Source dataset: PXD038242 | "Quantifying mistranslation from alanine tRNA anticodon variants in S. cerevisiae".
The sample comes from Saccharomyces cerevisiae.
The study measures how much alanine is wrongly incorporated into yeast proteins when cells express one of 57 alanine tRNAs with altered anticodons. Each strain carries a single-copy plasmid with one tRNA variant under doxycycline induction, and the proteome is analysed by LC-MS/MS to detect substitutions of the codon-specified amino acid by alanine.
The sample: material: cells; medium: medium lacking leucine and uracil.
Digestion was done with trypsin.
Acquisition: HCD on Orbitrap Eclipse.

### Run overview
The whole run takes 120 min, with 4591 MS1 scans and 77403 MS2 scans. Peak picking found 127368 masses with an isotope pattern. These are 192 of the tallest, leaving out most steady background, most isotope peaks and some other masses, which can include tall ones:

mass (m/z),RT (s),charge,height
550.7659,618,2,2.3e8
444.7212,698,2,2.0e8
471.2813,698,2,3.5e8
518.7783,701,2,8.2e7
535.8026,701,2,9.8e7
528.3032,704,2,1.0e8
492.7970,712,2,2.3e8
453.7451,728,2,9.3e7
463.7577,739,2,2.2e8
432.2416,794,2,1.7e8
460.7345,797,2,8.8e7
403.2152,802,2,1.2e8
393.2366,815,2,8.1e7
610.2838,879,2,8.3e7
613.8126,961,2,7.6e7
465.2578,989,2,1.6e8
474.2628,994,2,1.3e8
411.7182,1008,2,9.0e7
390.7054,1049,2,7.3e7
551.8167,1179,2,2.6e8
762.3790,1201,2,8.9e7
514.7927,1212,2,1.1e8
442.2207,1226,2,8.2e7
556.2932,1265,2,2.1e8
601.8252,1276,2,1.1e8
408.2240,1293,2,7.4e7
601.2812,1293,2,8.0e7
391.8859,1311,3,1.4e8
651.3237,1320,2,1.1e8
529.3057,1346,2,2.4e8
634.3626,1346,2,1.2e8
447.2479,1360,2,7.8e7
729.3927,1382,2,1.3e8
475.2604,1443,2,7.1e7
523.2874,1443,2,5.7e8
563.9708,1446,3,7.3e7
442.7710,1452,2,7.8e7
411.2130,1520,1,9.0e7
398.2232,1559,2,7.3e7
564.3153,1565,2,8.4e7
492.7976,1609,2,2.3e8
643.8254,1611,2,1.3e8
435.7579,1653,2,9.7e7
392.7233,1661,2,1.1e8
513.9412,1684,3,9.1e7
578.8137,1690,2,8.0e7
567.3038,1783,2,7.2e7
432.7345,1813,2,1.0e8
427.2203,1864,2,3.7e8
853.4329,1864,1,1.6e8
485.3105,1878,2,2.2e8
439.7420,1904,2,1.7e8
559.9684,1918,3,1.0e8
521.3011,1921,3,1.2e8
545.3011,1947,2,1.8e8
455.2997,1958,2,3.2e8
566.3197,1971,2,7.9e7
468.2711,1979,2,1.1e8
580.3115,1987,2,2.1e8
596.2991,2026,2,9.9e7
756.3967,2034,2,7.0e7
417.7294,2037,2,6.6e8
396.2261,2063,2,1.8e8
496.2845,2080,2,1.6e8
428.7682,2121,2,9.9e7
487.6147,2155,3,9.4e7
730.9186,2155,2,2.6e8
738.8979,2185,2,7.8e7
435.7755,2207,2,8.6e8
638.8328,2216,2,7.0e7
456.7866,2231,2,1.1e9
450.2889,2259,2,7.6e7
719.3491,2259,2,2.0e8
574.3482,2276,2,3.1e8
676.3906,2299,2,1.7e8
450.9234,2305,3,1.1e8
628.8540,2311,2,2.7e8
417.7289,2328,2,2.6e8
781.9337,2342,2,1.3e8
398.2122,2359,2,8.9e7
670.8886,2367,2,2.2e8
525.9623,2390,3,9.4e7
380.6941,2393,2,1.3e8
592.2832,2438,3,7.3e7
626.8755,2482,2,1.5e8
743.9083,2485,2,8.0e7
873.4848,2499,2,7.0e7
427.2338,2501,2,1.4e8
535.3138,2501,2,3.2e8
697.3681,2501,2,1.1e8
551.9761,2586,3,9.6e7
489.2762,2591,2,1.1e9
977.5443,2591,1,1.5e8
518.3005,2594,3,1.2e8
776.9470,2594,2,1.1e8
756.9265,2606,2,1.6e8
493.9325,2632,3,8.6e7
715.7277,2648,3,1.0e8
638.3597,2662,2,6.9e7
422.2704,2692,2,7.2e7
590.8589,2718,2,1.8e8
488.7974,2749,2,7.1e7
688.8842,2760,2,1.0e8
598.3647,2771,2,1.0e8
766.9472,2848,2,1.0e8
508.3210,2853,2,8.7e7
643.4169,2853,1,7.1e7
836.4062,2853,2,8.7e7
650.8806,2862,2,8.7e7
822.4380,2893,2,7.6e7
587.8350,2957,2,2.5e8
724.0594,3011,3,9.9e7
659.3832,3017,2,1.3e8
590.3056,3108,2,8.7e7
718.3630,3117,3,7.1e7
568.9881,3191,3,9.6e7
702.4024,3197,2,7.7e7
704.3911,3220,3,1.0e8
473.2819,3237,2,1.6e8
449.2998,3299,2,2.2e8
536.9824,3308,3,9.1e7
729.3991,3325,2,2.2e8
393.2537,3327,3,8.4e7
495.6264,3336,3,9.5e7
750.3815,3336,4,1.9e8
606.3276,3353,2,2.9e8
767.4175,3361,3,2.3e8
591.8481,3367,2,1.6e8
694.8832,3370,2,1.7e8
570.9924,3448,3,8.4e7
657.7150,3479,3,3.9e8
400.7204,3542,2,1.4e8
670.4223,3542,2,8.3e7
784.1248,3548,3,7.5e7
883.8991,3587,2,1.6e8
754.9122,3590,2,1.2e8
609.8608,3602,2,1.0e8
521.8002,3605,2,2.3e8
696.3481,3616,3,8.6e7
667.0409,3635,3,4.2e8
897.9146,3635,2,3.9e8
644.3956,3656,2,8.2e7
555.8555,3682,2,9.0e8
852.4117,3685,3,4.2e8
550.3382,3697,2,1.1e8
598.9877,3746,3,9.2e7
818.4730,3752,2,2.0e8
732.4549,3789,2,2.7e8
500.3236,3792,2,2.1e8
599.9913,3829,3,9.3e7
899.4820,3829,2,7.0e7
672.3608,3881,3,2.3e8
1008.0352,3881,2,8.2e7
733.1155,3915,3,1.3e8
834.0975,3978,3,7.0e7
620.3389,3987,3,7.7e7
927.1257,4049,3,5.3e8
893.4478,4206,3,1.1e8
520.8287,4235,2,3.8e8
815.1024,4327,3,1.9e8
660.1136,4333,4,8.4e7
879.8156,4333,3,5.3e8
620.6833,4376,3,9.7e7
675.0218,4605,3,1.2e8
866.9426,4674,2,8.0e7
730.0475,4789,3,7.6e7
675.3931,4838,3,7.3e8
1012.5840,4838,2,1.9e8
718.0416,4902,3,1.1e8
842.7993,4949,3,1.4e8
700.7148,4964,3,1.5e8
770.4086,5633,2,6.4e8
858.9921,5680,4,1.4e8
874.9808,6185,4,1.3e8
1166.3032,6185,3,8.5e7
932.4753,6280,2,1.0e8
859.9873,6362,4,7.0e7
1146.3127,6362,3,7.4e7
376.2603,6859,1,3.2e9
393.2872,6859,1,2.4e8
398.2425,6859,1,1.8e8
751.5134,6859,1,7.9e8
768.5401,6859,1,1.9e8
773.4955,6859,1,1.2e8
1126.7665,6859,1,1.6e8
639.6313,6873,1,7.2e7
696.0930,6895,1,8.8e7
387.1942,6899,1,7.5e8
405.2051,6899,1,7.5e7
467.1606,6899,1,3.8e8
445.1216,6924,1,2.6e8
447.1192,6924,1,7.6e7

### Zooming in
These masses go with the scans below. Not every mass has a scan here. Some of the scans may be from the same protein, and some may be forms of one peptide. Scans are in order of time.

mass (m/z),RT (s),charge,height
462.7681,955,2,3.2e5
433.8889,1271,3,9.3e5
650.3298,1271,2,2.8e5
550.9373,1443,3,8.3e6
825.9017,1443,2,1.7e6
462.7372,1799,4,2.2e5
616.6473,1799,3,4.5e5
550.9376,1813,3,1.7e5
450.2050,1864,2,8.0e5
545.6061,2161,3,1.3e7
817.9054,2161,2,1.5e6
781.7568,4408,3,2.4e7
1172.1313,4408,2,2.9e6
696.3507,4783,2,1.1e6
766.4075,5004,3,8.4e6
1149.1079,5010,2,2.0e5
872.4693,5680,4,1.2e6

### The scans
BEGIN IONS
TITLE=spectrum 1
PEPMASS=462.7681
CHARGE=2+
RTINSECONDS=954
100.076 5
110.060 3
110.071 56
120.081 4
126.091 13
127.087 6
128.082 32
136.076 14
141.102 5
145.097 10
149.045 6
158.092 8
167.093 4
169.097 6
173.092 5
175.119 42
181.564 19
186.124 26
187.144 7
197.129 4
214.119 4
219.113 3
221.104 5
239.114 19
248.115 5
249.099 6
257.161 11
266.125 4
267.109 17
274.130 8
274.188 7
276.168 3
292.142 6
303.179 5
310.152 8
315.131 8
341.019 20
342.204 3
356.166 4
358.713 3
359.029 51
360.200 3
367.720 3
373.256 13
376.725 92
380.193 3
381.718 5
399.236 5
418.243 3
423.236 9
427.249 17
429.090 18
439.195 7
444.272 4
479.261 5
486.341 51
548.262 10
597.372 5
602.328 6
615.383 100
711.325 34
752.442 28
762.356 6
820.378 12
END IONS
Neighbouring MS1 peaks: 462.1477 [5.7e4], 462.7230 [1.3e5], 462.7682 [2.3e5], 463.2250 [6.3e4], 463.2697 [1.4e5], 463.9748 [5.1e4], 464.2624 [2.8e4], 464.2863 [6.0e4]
What each peak is:
* 175.119 = y1 +R
* 274.188 = y2 +V
* 373.256 = y3 +V
* 486.341 = y4 +L
* 615.383 = y5 +E
* 752.442 = y6 +H
* 376.725 = y6++
* 427.249 = y7++ +T
* 173.092 = b2 +AT
* 310.152 = b3 +H
* 439.195 = b4 +E
* 158.092 = y1-NH3
* 257.161 = y2-NH3
* 597.372 = y5-H2O
* 367.720 = y6-H2O++
* 418.243 = y7-H2O++
* 292.142 = b3-H2O
* 145.097 = a2
* 221.104 = int TH-H2O
* 239.114 = int TH
* 249.099 = int HE-H2O
* 267.109 = int HE
* 342.204 = int ELV
* 380.193 = int HEL
* 479.261 = int HELV
* 110.071 = imm(H)
Candidate: ATHELVVR 0.99
Source protein: V-type proton ATPase catalytic subunit A (VMA1, P17255)

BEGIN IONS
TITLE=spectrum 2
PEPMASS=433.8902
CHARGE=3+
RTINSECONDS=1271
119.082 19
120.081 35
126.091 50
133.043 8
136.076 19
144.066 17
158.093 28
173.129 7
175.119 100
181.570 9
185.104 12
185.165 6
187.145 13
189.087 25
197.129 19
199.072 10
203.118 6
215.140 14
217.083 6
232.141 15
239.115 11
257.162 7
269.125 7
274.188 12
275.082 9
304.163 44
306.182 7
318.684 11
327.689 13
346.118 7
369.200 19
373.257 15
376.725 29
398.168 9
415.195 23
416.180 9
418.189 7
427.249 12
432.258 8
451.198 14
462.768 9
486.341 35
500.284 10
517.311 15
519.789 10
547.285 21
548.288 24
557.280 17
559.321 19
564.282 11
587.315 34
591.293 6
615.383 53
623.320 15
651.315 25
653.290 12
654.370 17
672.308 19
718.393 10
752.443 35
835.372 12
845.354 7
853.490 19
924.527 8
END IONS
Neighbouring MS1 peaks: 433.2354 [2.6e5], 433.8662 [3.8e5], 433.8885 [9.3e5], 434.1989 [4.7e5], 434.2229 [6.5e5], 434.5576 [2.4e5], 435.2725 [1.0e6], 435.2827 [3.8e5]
Compared with scan 1, this peptide measures about 375.13 Da heavier. Shared peaks include that scan's y1, y2, y3, y4, y5, y6, y6++ and y7++.
What each peak is:
* 175.119 = y1 +R
* 274.188 = y2 +V
* 373.257 = y3 +V
* 486.341 = y4 +L
* 615.383 = y5 +E
* 752.443 = y6 +H
* 376.725 = y6++
* 853.490 = y7 +T
* 427.249 = y7++
* 924.527 = y8 +A
* 462.768 = y8++
* 519.789 = y9++ +N
* 158.093 = y1-NH3
* 257.162 = y2-NH3
* 591.293 = y10-NH3++
* 346.118 = int C(+57.02)NA
* 133.043 = imm(C(cam))
Candidate: TC(+57.02)NATHELVVR 0.99
Source protein: V-type proton ATPase catalytic subunit A (VMA1, P17255)

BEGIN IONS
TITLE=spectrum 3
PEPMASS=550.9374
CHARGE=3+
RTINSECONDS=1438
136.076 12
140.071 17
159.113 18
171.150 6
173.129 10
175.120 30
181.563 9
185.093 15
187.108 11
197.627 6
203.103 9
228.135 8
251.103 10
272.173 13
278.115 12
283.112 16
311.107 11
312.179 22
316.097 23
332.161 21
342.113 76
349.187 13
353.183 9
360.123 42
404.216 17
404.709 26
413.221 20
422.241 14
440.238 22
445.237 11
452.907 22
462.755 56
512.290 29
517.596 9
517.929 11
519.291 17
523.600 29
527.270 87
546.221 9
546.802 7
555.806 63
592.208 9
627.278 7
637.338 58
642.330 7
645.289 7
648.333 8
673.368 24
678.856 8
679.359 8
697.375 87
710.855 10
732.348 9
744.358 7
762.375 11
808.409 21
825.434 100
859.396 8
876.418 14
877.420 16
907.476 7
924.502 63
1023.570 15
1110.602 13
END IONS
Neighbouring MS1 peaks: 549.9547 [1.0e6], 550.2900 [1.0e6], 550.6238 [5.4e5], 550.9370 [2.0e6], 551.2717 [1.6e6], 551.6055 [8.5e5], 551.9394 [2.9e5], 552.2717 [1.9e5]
What each peak is:
* 175.120 = y1 +R
* 312.179 = y2 +H
* 440.238 = y3 +Q
* 527.270 = y4 +S
* 697.375 = y5 +K(+42.01)
* 349.187 = y5++
* 825.434 = y6 +Q
* 413.221 = y6++
* 924.502 = y7 +V
* 462.755 = y7++
* 1023.570 = y8 +V
* 512.290 = y8++
* 1110.602 = y9 +S
* 555.806 = y9++
* 637.338 = y10++ +Y
* 710.855 = y11++ +M(+15.99)
* 679.359 = y5-H2O
* 808.409 = y6-NH3
* 404.216 = y6-H2O++
* 404.709 = y6-NH3++
* 907.476 = y7-NH3
* 546.802 = y9-H2O++
* 678.856 = y11-CH4SO++
* 360.123 = b3-H2O
* 203.103 = a2
* 159.113 = int SV-CO
* 187.108 = int SV
* 228.135 = int VQ
* 251.103 = int YS
* 283.112 = int M(+15.99)Y-CO
* 311.107 = int M(+15.99)Y
* 136.076 = imm(Y)
Candidate: ETM(+15.99)YSVVQK(+42.01)SQHR 0.99
Source protein: V-type proton ATPase catalytic subunit A (VMA1, P17255)

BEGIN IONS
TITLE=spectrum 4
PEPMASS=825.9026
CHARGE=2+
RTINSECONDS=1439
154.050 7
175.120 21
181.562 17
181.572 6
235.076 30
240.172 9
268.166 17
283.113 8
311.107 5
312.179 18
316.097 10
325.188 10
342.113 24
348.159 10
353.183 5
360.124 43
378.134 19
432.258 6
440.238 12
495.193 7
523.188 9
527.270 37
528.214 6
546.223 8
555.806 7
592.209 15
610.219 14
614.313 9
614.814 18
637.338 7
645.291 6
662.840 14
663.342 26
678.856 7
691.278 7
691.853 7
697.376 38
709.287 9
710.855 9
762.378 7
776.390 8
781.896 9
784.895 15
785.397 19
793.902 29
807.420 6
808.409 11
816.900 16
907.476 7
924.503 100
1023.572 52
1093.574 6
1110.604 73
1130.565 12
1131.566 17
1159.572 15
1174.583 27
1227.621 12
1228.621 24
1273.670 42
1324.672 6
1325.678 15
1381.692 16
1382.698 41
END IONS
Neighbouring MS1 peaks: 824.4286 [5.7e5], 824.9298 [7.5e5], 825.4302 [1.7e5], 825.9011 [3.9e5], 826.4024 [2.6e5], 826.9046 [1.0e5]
The same neutral mass as scan 3, in a different charge state and at about the same time. The peaks in common include scan 3's y4, y5, y7, y8, y9, y9++, y10++ and y11++.
What each peak is:
* 175.120 = y1 +R
* 312.179 = y2 +H
* 440.238 = y3 +Q
* 527.270 = y4 +S
* 697.376 = y5 +K(+42.01)
* 924.503 = y7 +VQ
* 1023.572 = y8 +V
* 1110.604 = y9 +S
* 555.806 = y9++
* 1273.670 = y10 +Y
* 637.338 = y10++
* 710.855 = y11++ +M(+15.99)
* 378.134 = b3 +ETM(+15.99)
* 807.420 = y6-H2O
* 808.409 = y6-NH3
* 907.476 = y7-NH3
* 1093.574 = y9-NH3
* 678.856 = y11-CH4SO++
* 360.124 = b3-H2O
* 523.188 = b4-H2O
* 610.219 = b5-H2O
* 709.287 = b6-H2O
* 793.902 = p-CH4SO++
* 816.900 = p-H2O++
* 283.113 = int M(+15.99)Y-CO
* 311.107 = int M(+15.99)Y
Candidate: ETM(+15.99)YSVVQK(+42.01)SQHR 0.99
Source protein: V-type proton ATPase catalytic subunit A (VMA1, P17255)

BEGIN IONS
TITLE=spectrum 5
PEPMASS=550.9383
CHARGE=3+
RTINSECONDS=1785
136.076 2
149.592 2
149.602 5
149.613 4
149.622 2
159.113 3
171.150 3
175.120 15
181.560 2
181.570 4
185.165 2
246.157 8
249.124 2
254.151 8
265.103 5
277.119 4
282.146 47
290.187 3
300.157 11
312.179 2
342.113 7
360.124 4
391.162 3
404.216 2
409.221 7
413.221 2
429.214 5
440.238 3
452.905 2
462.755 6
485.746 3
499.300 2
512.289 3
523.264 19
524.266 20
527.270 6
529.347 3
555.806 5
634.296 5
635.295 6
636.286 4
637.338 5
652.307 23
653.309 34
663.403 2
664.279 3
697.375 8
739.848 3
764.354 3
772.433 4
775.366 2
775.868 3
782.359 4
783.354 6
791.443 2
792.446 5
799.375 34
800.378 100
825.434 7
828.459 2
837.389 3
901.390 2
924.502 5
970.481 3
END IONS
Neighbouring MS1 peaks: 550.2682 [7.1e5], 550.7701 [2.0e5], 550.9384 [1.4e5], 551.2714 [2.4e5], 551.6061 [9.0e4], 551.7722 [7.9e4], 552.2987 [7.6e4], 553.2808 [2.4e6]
The same neutral mass as scan 4, at another charge, but 6 min later. The peaks in common include scan 4's y1, y2, y3, y4, y5, y7, y9++ and y10++.
What each peak is:
* 175.120 = y1 +R
* 312.179 = y2 +H
* 440.238 = y3 +Q
* 527.270 = y4 +S
* 697.375 = y5 +K(+42.01)
* 825.434 = y6 +Q
* 413.221 = y6++
* 924.502 = y7 +V
* 462.755 = y7++
* 512.289 = y8++ +V
* 555.806 = y9++ +S
* 637.338 = y10++ +Y
* 404.216 = y6-H2O++
* 360.124 = b3-H2O
* 136.076 = imm(Y)
Candidate: ETM(+15.99)YSVVQK(+42.01)SQHR 0.90
Source protein: V-type proton ATPase catalytic subunit A (VMA1, P17255)

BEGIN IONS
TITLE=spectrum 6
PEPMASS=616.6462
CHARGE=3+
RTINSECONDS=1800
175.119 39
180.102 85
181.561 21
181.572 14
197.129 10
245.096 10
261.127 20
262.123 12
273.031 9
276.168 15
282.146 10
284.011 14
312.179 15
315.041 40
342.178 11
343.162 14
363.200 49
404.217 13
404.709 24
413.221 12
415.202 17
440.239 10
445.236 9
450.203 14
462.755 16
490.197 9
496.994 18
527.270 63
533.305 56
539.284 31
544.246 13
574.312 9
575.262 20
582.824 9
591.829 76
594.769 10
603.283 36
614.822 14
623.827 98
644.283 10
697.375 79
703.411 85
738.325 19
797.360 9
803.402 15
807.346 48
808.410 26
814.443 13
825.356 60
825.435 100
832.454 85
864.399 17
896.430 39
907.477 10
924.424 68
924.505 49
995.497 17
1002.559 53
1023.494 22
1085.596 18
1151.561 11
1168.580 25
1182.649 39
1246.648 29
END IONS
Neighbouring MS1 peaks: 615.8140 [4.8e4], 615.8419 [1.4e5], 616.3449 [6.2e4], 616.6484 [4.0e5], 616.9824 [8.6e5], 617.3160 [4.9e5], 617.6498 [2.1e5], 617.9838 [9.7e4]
Against scan 5, the neutral mass is about 197.12 Da heavier. The peaks in common include that scan's y2, y3, y4, y5, y6, y6++, y7 and y7++.
What each peak is:
* 175.119 = y1 +R
* 312.179 = y2 +H
* 440.239 = y3 +Q
* 527.270 = y4 +S
* 697.375 = y5 +K(+42.01)
* 825.435 = y6 +Q
* 413.221 = y6++
* 924.505 = y7 +V
* 462.755 = y7++
* 575.262 = b5
* 738.325 = b6 +Y
* 825.356 = b7 +S
* 924.424 = b8 +V
* 1023.494 = b9 +V
* 1151.561 = b10 +Q
* 808.410 = y6-NH3
* 404.217 = y6-H2O++
* 404.709 = y6-NH3++
* 907.477 = y7-NH3
* 807.346 = b7-H2O
* 797.360 = a7
* 896.430 = a8
* 995.497 = a9
Candidate: GRETMYSVVQK(+42.01)SQHR 0.99
Source protein: V-type proton ATPase catalytic subunit A (VMA1, P17255)

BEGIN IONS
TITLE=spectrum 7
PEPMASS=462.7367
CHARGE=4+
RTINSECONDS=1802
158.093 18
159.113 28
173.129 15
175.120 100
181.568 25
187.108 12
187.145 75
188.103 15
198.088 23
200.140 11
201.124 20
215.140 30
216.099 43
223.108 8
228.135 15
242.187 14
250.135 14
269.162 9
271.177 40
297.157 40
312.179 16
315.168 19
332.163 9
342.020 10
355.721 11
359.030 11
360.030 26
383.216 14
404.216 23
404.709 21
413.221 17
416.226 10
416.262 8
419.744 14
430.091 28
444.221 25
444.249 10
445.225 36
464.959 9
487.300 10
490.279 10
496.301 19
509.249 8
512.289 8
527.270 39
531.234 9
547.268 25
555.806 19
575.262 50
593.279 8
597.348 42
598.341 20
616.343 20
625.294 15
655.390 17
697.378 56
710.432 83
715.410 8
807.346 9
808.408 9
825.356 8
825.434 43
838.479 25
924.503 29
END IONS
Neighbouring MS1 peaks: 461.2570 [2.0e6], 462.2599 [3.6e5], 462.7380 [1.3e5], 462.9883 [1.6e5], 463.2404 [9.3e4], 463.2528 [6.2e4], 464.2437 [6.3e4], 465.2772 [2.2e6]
The same neutral mass as scan 6, in a different charge state and at about the same time. The peaks in common include scan 6's b7, y1, y2, y4, y5, y6, y6++ and y7.
What each peak is:
* 175.120 = y1 +R
* 312.179 = y2 +H
* 527.270 = y4 +SQ
* 697.378 = y5 +K(+42.01)
* 825.434 = y6 +Q
* 413.221 = y6++
* 924.503 = y7 +V
* 512.289 = y8++ +V
* 555.806 = y9++ +S
* 444.221 = b4
* 575.262 = b5 +M
* 825.356 = b7 +YS
* 158.093 = y1-NH3
* 808.408 = y6-NH3
* 404.216 = y6-H2O++
* 404.709 = y6-NH3++
* 807.346 = b7-H2O
* 416.226 = a4
* 547.268 = a5
Candidate: GRETMYSVVQK(+42.01)SQHR 0.99
Source protein: V-type proton ATPase catalytic subunit A (VMA1, P17255)
Likely interfering peptide: TILTIAHR (2+), giving b2 215.140, y3 383.216, y4 496.301, y5 597.348, y6 710.432

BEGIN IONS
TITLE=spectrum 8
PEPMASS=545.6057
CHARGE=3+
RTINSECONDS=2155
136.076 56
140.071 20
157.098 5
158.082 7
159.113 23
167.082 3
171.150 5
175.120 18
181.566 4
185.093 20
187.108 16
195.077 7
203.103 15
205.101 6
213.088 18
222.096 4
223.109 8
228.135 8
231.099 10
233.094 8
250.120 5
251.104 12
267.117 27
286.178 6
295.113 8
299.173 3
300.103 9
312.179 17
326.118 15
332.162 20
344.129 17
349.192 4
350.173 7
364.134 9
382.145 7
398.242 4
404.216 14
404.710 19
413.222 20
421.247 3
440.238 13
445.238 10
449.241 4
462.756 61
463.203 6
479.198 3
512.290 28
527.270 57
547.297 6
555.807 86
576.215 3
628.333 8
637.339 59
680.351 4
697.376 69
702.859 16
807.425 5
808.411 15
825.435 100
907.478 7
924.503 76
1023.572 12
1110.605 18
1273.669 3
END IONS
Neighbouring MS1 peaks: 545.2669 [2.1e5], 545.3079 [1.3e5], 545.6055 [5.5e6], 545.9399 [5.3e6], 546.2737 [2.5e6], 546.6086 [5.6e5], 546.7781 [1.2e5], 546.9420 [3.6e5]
Relative to scan 3, the neutral mass is about 16.00 Da lighter. Recurring here: scan 3's y6++, y7, y7++, y8, y8++, y9, y9++ and y10++. Shifted by that mass, divided by the ion's charge: scan 3's y11++ to 702.859.
What each peak is:
* 175.120 = y1 +R
* 312.179 = y2 +H
* 440.238 = y3 +Q
* 527.270 = y4 +S
* 697.376 = y5 +K(+42.01)
* 349.192 = y5++
* 825.435 = y6 +Q
* 413.222 = y6++
* 924.503 = y7 +V
* 462.756 = y7++
* 1023.572 = y8 +V
* 512.290 = y8++
* 1110.605 = y9 +S
* 555.807 = y9++
* 1273.669 = y10 +Y
* 637.339 = y10++
* 702.859 = y11++ +M
* 231.099 = b2 +ET
* 680.351 = y5-NH3
* 807.425 = y6-H2O
* 808.411 = y6-NH3
* 404.216 = y6-H2O++
* 404.710 = y6-NH3++
* 907.478 = y7-NH3
* 547.297 = y9-NH3++
* 628.333 = y10-H2O++
* 213.088 = b2-H2O
* 344.129 = b3-H2O
* 203.103 = a2
* 159.113 = int SV-CO
* 187.108 = int SV
* 205.101 = int TM-CO
* 223.109 = int YS-CO
* 228.135 = int VQ
* 233.094 = int TM
* 251.104 = int YS
* 267.117 = int MY-CO
* 286.178 = int SVV
* 295.113 = int MY
* 299.173 = int QK(+42.01)
* 332.162 = int YSV-H2O
* 350.173 = int YSV
* 364.134 = int MYS-H2O
* 382.145 = int MYS
* 398.242 = int VQK(+42.01)
* 449.241 = int YSVV
* 136.076 = imm(Y)
Candidate: ETMYSVVQK(+42.01)SQHR 0.99
Source protein: V-type proton ATPase catalytic subunit A (VMA1, P17255)

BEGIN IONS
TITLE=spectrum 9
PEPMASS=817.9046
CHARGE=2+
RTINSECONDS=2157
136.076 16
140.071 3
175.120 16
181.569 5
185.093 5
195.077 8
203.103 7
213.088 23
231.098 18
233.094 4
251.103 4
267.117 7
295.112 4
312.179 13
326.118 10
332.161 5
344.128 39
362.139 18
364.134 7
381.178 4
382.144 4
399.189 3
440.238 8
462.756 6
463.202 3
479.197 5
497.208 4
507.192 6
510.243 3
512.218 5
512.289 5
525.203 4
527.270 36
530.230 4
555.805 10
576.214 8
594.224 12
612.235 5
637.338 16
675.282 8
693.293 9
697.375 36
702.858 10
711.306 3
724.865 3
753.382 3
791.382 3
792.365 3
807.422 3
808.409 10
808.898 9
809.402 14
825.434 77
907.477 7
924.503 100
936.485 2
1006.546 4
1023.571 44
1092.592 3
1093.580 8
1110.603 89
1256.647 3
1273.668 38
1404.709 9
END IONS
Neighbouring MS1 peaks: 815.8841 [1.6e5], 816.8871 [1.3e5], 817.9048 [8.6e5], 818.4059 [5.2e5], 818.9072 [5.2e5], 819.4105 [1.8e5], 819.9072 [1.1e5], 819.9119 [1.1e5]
The same neutral mass as scan 8, in a different charge state and at about the same time. Shared peaks include that scan's y7++, y8, y8++, y9, y9++, y10, y10++ and y11++.
What each peak is:
* 175.120 = y1 +R
* 312.179 = y2 +H
* 440.238 = y3 +Q
* 527.270 = y4 +S
* 697.375 = y5 +K(+42.01)
* 825.434 = y6 +Q
* 924.503 = y7 +V
* 462.756 = y7++
* 1023.571 = y8 +V
* 512.289 = y8++
* 1110.603 = y9 +S
* 555.805 = y9++
* 1273.668 = y10 +Y
* 637.338 = y10++
* 1404.709 = y11 +M
* 702.858 = y11++
* 753.382 = y12++ +T
* 231.098 = b2 +ET
* 362.139 = b3 +M
* 525.203 = b4 +Y
* 612.235 = b5 +S
* 711.306 = b6 +V
* 510.243 = y4-NH3
* 807.422 = y6-H2O
* 808.409 = y6-NH3
* 907.477 = y7-NH3
* 1006.546 = y8-NH3
* 1092.592 = y9-H2O
* 1093.580 = y9-NH3
* 1256.647 = y10-NH3
* 213.088 = b2-H2O
* 344.128 = b3-H2O
* 507.192 = b4-H2O
* 594.224 = b5-H2O
* 693.293 = b6-H2O
* 792.365 = b7-H2O
* 203.103 = a2
* 497.208 = a4
* 808.898 = p-H2O++
* 233.094 = int TM
* 251.103 = int YS
* 267.117 = int MY-CO
* 295.112 = int MY
* 364.134 = int MYS-H2O
* 382.144 = int MYS
* 136.076 = imm(Y)
* 809.402 = p-H2O++ isotope
Candidate: ETMYSVVQK(+42.01)SQHR 0.99
Source protein: V-type proton ATPase catalytic subunit A (VMA1, P17255)

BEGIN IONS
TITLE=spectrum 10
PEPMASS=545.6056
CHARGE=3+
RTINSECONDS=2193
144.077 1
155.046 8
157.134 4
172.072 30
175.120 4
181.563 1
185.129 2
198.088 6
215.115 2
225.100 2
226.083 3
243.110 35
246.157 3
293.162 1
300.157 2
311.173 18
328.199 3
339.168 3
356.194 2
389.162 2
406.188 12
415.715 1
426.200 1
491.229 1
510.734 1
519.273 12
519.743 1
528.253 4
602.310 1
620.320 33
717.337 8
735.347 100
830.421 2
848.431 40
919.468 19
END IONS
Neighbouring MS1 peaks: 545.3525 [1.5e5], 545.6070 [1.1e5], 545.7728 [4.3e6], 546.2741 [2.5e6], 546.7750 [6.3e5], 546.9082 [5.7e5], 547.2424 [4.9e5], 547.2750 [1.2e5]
What each peak is:
* 175.120 = y1 +R
Candidate: ETMYSVVQK(+42.01)SQHR 0.50 or anything else 0.50
Source protein: V-type proton ATPase catalytic subunit A (VMA1, P17255), if the peptide is right

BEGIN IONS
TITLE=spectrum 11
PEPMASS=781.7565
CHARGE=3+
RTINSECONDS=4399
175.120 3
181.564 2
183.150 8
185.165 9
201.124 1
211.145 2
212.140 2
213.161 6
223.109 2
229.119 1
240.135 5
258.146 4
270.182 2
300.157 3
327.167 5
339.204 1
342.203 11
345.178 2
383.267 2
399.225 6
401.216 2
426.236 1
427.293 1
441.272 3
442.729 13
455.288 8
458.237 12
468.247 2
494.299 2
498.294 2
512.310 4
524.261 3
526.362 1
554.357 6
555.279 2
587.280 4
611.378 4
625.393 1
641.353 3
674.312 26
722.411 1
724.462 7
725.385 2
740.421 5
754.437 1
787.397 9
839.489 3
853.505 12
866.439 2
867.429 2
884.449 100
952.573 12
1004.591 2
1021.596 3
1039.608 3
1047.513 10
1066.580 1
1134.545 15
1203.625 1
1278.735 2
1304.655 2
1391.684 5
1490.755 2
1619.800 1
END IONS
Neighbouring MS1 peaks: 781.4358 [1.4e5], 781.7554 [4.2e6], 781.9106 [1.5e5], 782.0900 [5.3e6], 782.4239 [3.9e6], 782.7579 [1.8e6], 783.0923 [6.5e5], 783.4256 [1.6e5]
What each peak is:
* 175.120 = y1 +R
* 401.216 = y3 +PE
* 458.237 = y4 +G
* 587.280 = y5 +E
* 674.312 = y6 +S
* 787.397 = y7 +I
* 884.449 = y8 +P
* 442.729 = y8++
* 1047.513 = y9 +Y
* 524.261 = y9++
* 1134.545 = y10 +S
* 1304.655 = y11 +K(+42.01)
* 1391.684 = y12 +S
* 1490.755 = y13 +V
* 1619.800 = y14 +E
* 213.161 = b2 +IV
* 342.203 = b3 +E
* 455.288 = b4 +L
* 554.357 = b5 +V
* 724.462 = b6 +K(+42.01)
* 853.505 = b7 +E
* 952.573 = b8 +V
* 1039.608 = b9 +S
* 866.439 = y8-H2O
* 867.429 = y8-NH3
* 1021.596 = b9-H2O
* 1278.735 = b11-H2O
* 185.165 = a2
* 427.293 = a4
* 526.362 = a5
* 183.150 = int PI-CO
* 201.124 = int IS
* 211.145 = int PI
* 229.119 = int VE
* 240.135 = int SK(+42.01)-H2O
* 258.146 = int SK(+42.01)
* 270.182 = int VK(+42.01)
* 300.157 = int K(+42.01)E
* 327.167 = int SK(+42.01)S-H2O
* 345.178 = int SK(+42.01)S
* 383.267 = int LVK(+42.01)
* 399.225 = int VK(+42.01)E
* 441.272 = int VELV
* 498.294 = int VK(+42.01)EV
* 512.310 = int ELVK(+42.01)
Candidate: IVELVK(+42.01)EVSK(+42.01)SYPISEGPER 0.90
Source protein: V-type proton ATPase catalytic subunit A (VMA1, P17255)

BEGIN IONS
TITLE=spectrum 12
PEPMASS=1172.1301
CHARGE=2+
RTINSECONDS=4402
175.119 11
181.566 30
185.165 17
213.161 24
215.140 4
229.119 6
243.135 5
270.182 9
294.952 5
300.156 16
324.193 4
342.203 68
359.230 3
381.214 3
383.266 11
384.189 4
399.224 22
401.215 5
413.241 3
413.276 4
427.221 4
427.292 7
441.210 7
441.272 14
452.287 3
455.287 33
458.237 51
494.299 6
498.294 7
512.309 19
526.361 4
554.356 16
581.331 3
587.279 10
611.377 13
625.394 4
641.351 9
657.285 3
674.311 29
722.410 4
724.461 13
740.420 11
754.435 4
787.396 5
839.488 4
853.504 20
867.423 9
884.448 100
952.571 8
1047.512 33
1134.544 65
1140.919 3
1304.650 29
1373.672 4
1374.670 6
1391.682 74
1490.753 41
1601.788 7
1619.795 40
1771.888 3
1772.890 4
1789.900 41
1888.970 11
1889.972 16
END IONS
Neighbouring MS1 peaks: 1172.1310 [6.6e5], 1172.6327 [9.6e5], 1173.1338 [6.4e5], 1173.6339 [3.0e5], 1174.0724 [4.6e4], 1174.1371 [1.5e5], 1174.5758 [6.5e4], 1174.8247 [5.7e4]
The same neutral mass as scan 11, at another charge and at about the same time. Shared peaks include scan 11's y7, y8, y9, y10, y11, y12, y13 and y14.
What each peak is:
* 175.119 = y1 +R
* 401.215 = y3 +PE
* 458.237 = y4 +G
* 587.279 = y5 +E
* 674.311 = y6 +S
* 787.396 = y7 +I
* 884.448 = y8 +P
* 1047.512 = y9 +Y
* 1134.544 = y10 +S
* 1304.650 = y11 +K(+42.01)
* 1391.682 = y12 +S
* 1490.753 = y13 +V
* 1619.795 = y14 +E
* 1789.900 = y15 +K(+42.01)
* 1888.970 = y16 +V
* 213.161 = b2 +IV
* 342.203 = b3 +E
* 455.287 = b4 +L
* 554.356 = b5 +V
* 724.461 = b6 +K(+42.01)
* 853.504 = b7 +E
* 952.571 = b8 +V
* 384.189 = y3-NH3
* 441.210 = y4-NH3
* 657.285 = y6-NH3
* 867.423 = y8-NH3
* 1373.672 = y12-H2O
* 1601.788 = y14-H2O
* 1771.888 = y15-H2O
* 324.193 = b3-H2O
* 185.165 = a2
* 427.292 = a4
* 526.361 = a5
* 215.140 = int EL-CO
* 229.119 = int VE
* 243.135 = int EL
* 270.182 = int VK(+42.01)
* 300.156 = int K(+42.01)E
* 381.214 = int VK(+42.01)E-H2O
* 383.266 = int LVK(+42.01)
* 399.224 = int VK(+42.01)E
* 427.221 = int PISE
* 441.272 = int VELV
* 498.294 = int VK(+42.01)EV
* 512.309 = int ELVK(+42.01)
* 1374.670 = y12-H2O isotope
* 1772.890 = y15-H2O isotope
* 1889.972 = y16 isotope
Candidate: IVELVK(+42.01)EVSK(+42.01)SYPISEGPER 0.90
Source protein: V-type proton ATPase catalytic subunit A (VMA1, P17255)

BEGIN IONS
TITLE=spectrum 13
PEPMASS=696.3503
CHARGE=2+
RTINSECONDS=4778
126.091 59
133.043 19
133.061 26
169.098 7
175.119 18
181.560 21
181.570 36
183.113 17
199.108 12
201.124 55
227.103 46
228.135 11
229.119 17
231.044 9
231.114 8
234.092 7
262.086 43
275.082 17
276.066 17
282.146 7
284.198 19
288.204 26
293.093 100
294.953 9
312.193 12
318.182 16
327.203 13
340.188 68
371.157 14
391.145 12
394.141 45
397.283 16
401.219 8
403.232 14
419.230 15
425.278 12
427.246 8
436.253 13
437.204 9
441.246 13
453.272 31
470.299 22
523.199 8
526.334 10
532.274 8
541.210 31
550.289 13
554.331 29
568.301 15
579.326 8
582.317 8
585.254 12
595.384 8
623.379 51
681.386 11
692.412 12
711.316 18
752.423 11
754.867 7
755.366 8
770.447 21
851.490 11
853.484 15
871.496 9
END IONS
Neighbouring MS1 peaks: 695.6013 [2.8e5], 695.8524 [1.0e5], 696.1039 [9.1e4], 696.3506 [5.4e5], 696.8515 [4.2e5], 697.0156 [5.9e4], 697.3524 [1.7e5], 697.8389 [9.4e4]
What each peak is:
* 133.061 = y1 +N
* 293.093 = y2 +C(+57.02)
* 394.141 = y3 +T
* 541.210 = y4 +F
* 711.316 = y5 +K(+42.01)
* 229.119 = b2 +EV
* 568.301 = b5 +PEL
* 681.386 = b6 +L
* 851.490 = b7 +K(+42.01)
* 275.082 = y2-H2O
* 276.066 = y2-NH3
* 523.199 = y4-H2O
* 437.204 = b4-H2O
* 550.289 = b5-H2O
* 201.124 = a2
* 340.188 = int PEL
* 397.283 = int LLK(+42.01)
* 401.219 = int K(+42.01)FT-H2O
* 419.230 = int K(+42.01)FT
* 453.272 = int PELL
* 623.379 = int PELLK(+42.01)
* 770.447 = int PELLK(+42.01)F
* 126.091 = imm(K(ac)-NH3)
* 133.043 = imm(C(cam))
Candidate: EVPELLK(+42.01)FTC(+57.02)N 0.99
Source protein: V-type proton ATPase catalytic subunit A (VMA1, P17255)

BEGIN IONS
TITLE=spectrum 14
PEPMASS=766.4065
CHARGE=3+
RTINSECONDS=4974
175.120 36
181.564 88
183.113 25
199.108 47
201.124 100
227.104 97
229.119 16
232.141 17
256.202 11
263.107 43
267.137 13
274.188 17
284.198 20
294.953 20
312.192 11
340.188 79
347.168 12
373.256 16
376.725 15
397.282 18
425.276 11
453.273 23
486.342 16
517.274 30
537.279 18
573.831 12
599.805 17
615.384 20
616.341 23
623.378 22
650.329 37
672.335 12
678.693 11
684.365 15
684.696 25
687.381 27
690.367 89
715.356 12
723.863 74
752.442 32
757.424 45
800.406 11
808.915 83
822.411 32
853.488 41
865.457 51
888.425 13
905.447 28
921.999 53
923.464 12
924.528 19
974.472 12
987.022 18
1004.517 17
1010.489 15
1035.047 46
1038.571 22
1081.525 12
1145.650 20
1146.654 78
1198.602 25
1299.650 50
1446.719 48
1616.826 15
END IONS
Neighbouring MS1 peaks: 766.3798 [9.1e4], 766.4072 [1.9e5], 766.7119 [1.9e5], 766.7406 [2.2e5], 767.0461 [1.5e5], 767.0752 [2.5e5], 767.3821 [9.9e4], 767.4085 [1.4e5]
Against scan 13, this peptide measures about 905.51 Da heavier. Shared peaks include that scan's b2. Moved by the same mass: scan 13's y1 to 1038.571 (y9 here), y2 to 1198.602 (y10 here), y3 to 1299.650 (y11 here), y4 to 1446.719 (y12 here), y5 to 1616.826 (y13 here).
What each peak is:
* 175.120 = y1 +R
* 274.188 = y2 +V
* 373.256 = y3 +V
* 486.342 = y4 +L
* 615.384 = y5 +E
* 752.442 = y6 +H
* 376.725 = y6++
* 853.488 = y7 +T
* 924.528 = y8 +A
* 1038.571 = y9 +N
* 1198.602 = y10 +C(+57.02)
* 599.805 = y10++
* 1299.650 = y11 +T
* 650.329 = y11++
* 1446.719 = y12 +F
* 723.863 = y12++
* 1616.826 = y13 +K(+42.01)
* 808.915 = y13++
* 865.457 = y14++ +L
* 921.999 = y15++ +L
* 1035.047 = y17++ +PE
* 690.367 = y17+++
* 229.119 = b2 +EV
* 715.356 = y12-NH3++
* 800.406 = y13-NH3++
* 201.124 = a2
* 199.108 = int PE-CO
* 227.104 = int PE
* 256.202 = int LK(+42.01)-CO
* 284.198 = int LK(+42.01)
* 340.188 = int PEL
* 397.282 = int LLK(+42.01)
* 453.273 = int PELL
* 623.378 = int PELLK(+42.01)
Candidate: EVPELLK(+42.01)FTC(+57.02)NATHELVVR 0.99
Source protein: V-type proton ATPase catalytic subunit A (VMA1, P17255)
Likely interfering peptide: LAGADPFLGVEM(+15.99)ASTGEVASFGR (3+), giving y2 232.141, y5 537.279, b7 672.335, y8 822.411, y9 923.464, y10 1010.489, y11 1081.525

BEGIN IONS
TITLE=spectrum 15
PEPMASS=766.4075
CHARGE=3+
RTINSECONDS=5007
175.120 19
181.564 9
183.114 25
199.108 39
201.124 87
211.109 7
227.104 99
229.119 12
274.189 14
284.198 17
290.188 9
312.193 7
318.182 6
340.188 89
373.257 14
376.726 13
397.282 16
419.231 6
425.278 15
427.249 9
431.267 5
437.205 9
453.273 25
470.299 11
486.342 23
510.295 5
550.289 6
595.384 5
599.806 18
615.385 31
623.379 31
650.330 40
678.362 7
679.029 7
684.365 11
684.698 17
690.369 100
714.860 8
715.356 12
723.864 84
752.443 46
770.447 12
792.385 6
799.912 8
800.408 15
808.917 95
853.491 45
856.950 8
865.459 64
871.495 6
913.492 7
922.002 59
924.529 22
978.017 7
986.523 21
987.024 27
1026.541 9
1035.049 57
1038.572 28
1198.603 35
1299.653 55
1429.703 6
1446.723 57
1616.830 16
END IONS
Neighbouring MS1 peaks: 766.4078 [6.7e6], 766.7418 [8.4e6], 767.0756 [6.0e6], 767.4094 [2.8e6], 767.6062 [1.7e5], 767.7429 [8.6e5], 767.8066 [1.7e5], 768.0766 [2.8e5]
The same precursor as scan 14. Recurring here: that scan's y12, y12++, y13, y13++, y14++, y15++, y17++ and y17+++.
What each peak is:
* 175.120 = y1 +R
* 274.189 = y2 +V
* 373.257 = y3 +V
* 486.342 = y4 +L
* 615.385 = y5 +E
* 752.443 = y6 +H
* 376.726 = y6++
* 853.491 = y7 +T
* 427.249 = y7++
* 924.529 = y8 +A
* 1038.572 = y9 +N
* 1198.603 = y10 +C(+57.02)
* 599.806 = y10++
* 1299.653 = y11 +T
* 650.330 = y11++
* 1446.723 = y12 +F
* 723.864 = y12++
* 1616.830 = y13 +K(+42.01)
* 808.917 = y13++
* 865.459 = y14++ +L
* 922.002 = y15++ +L
* 986.523 = y16++ +E
* 1035.049 = y17++ +P
* 690.369 = y17+++
* 229.119 = b2 +EV
* 1429.703 = y12-NH3
* 714.860 = y12-H2O++
* 715.356 = y12-NH3++
* 799.912 = y13-H2O++
* 800.408 = y13-NH3++
* 856.950 = y14-NH3++
* 913.492 = y15-NH3++
* 978.017 = y16-NH3++
* 1026.541 = y17-NH3++
* 211.109 = b2-H2O
* 437.205 = b4-H2O
* 550.289 = b5-H2O
* 201.124 = a2
* 199.108 = int PE-CO
* 227.104 = int PE
* 284.198 = int LK(+42.01)
* 290.188 = int K(+42.01)F-CO
* 318.182 = int K(+42.01)F
* 340.188 = int PEL
* 397.282 = int LLK(+42.01)
* 419.231 = int K(+42.01)FT
* 431.267 = int LK(+42.01)F
* 453.273 = int PELL
* 623.379 = int PELLK(+42.01)
* 770.447 = int PELLK(+42.01)F
* 987.024 = y16++ isotope
Candidate: EVPELLK(+42.01)FTC(+57.02)NATHELVVR 0.99
Source protein: V-type proton ATPase catalytic subunit A (VMA1, P17255)

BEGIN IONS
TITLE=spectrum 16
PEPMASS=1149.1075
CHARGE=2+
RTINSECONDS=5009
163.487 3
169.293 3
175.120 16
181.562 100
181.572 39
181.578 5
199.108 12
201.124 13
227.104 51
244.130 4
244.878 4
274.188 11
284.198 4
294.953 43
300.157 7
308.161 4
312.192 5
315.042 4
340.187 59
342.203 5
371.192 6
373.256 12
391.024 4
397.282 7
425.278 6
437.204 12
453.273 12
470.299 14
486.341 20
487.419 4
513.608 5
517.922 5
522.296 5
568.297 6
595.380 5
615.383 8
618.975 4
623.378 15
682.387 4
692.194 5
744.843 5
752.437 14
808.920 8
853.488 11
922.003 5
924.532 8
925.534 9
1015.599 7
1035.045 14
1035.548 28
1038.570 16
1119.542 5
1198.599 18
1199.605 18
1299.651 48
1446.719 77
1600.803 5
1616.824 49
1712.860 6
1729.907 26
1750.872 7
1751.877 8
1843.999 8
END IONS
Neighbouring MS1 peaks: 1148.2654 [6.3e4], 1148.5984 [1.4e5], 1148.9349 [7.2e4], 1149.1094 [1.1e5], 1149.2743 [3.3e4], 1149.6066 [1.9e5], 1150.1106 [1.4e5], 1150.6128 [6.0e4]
Same neutral mass as scan 15, at another charge and at about the same time. Recurring here: scan 15's y9, y10, y11, y12, y13, y13++, y15++ and y17++.
What each peak is:
* 175.120 = y1 +R
* 274.188 = y2 +V
* 373.256 = y3 +V
* 486.341 = y4 +L
* 615.383 = y5 +E
* 752.437 = y6 +H
* 853.488 = y7 +T
* 924.532 = y8 +A
* 1038.570 = y9 +N
* 1198.599 = y10 +C(+57.02)
* 1299.651 = y11 +T
* 1446.719 = y12 +F
* 1616.824 = y13 +K(+42.01)
* 808.920 = y13++
* 1729.907 = y14 +L
* 922.003 = y15++ +L
* 1035.045 = y17++ +PE
* 568.297 = b5
* 308.161 = b3-H2O
* 437.204 = b4-H2O
* 201.124 = a2
* 199.108 = int PE-CO
* 227.104 = int PE
* 284.198 = int LK(+42.01)
* 340.187 = int PEL
* 342.203 = int ELV
* 397.282 = int LLK(+42.01)
* 453.273 = int PELL
* 623.378 = int PELLK(+42.01)
* 925.534 = y8 isotope
* 1035.548 = y17++ isotope
* 1199.605 = y10 isotope
Candidate: EVPELLK(+42.01)FTC(+57.02)NATHELVVR 0.99
Source protein: V-type proton ATPase catalytic subunit A (VMA1, P17255)

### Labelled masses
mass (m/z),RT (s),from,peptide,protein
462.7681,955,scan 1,ATHELVVR,VMA1
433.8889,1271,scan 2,TC(+57.02)NATHELVVR,VMA1
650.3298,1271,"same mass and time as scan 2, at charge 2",TC(+57.02)NATHELVVR,VMA1
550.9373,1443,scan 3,ETM(+15.99)YSVVQK(+42.01)SQHR,VMA1
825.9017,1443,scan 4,ETM(+15.99)YSVVQK(+42.01)SQHR,VMA1
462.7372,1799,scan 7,GRETMYSVVQK(+42.01)SQHR,VMA1
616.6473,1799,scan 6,GRETMYSVVQK(+42.01)SQHR,VMA1
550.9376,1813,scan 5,ETM(+15.99)YSVVQK(+42.01)SQHR,VMA1
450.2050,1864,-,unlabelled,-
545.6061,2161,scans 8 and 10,ETMYSVVQK(+42.01)SQHR,VMA1
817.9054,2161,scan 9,ETMYSVVQK(+42.01)SQHR,VMA1
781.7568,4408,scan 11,IVELVK(+42.01)EVSK(+42.01)SYPISEGPER,VMA1
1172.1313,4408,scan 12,IVELVK(+42.01)EVSK(+42.01)SYPISEGPER,VMA1
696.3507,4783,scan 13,EVPELLK(+42.01)FTC(+57.02)N,VMA1
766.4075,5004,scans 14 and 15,EVPELLK(+42.01)FTC(+57.02)NATHELVVR,VMA1
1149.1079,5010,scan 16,EVPELLK(+42.01)FTC(+57.02)NATHELVVR,VMA1
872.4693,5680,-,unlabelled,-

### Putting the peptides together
- Scans 1, 2, 3, 4, 5, 6, 7, 8, 9, 11, 12, 13, 14, 15 and 16: 7 peptides of V-type proton ATPase catalytic subunit A (VMA1, P17255). These scans cover residues 326-340, 349-367 and 402-421 of its 1071 residues. Scan 10 may belong here too.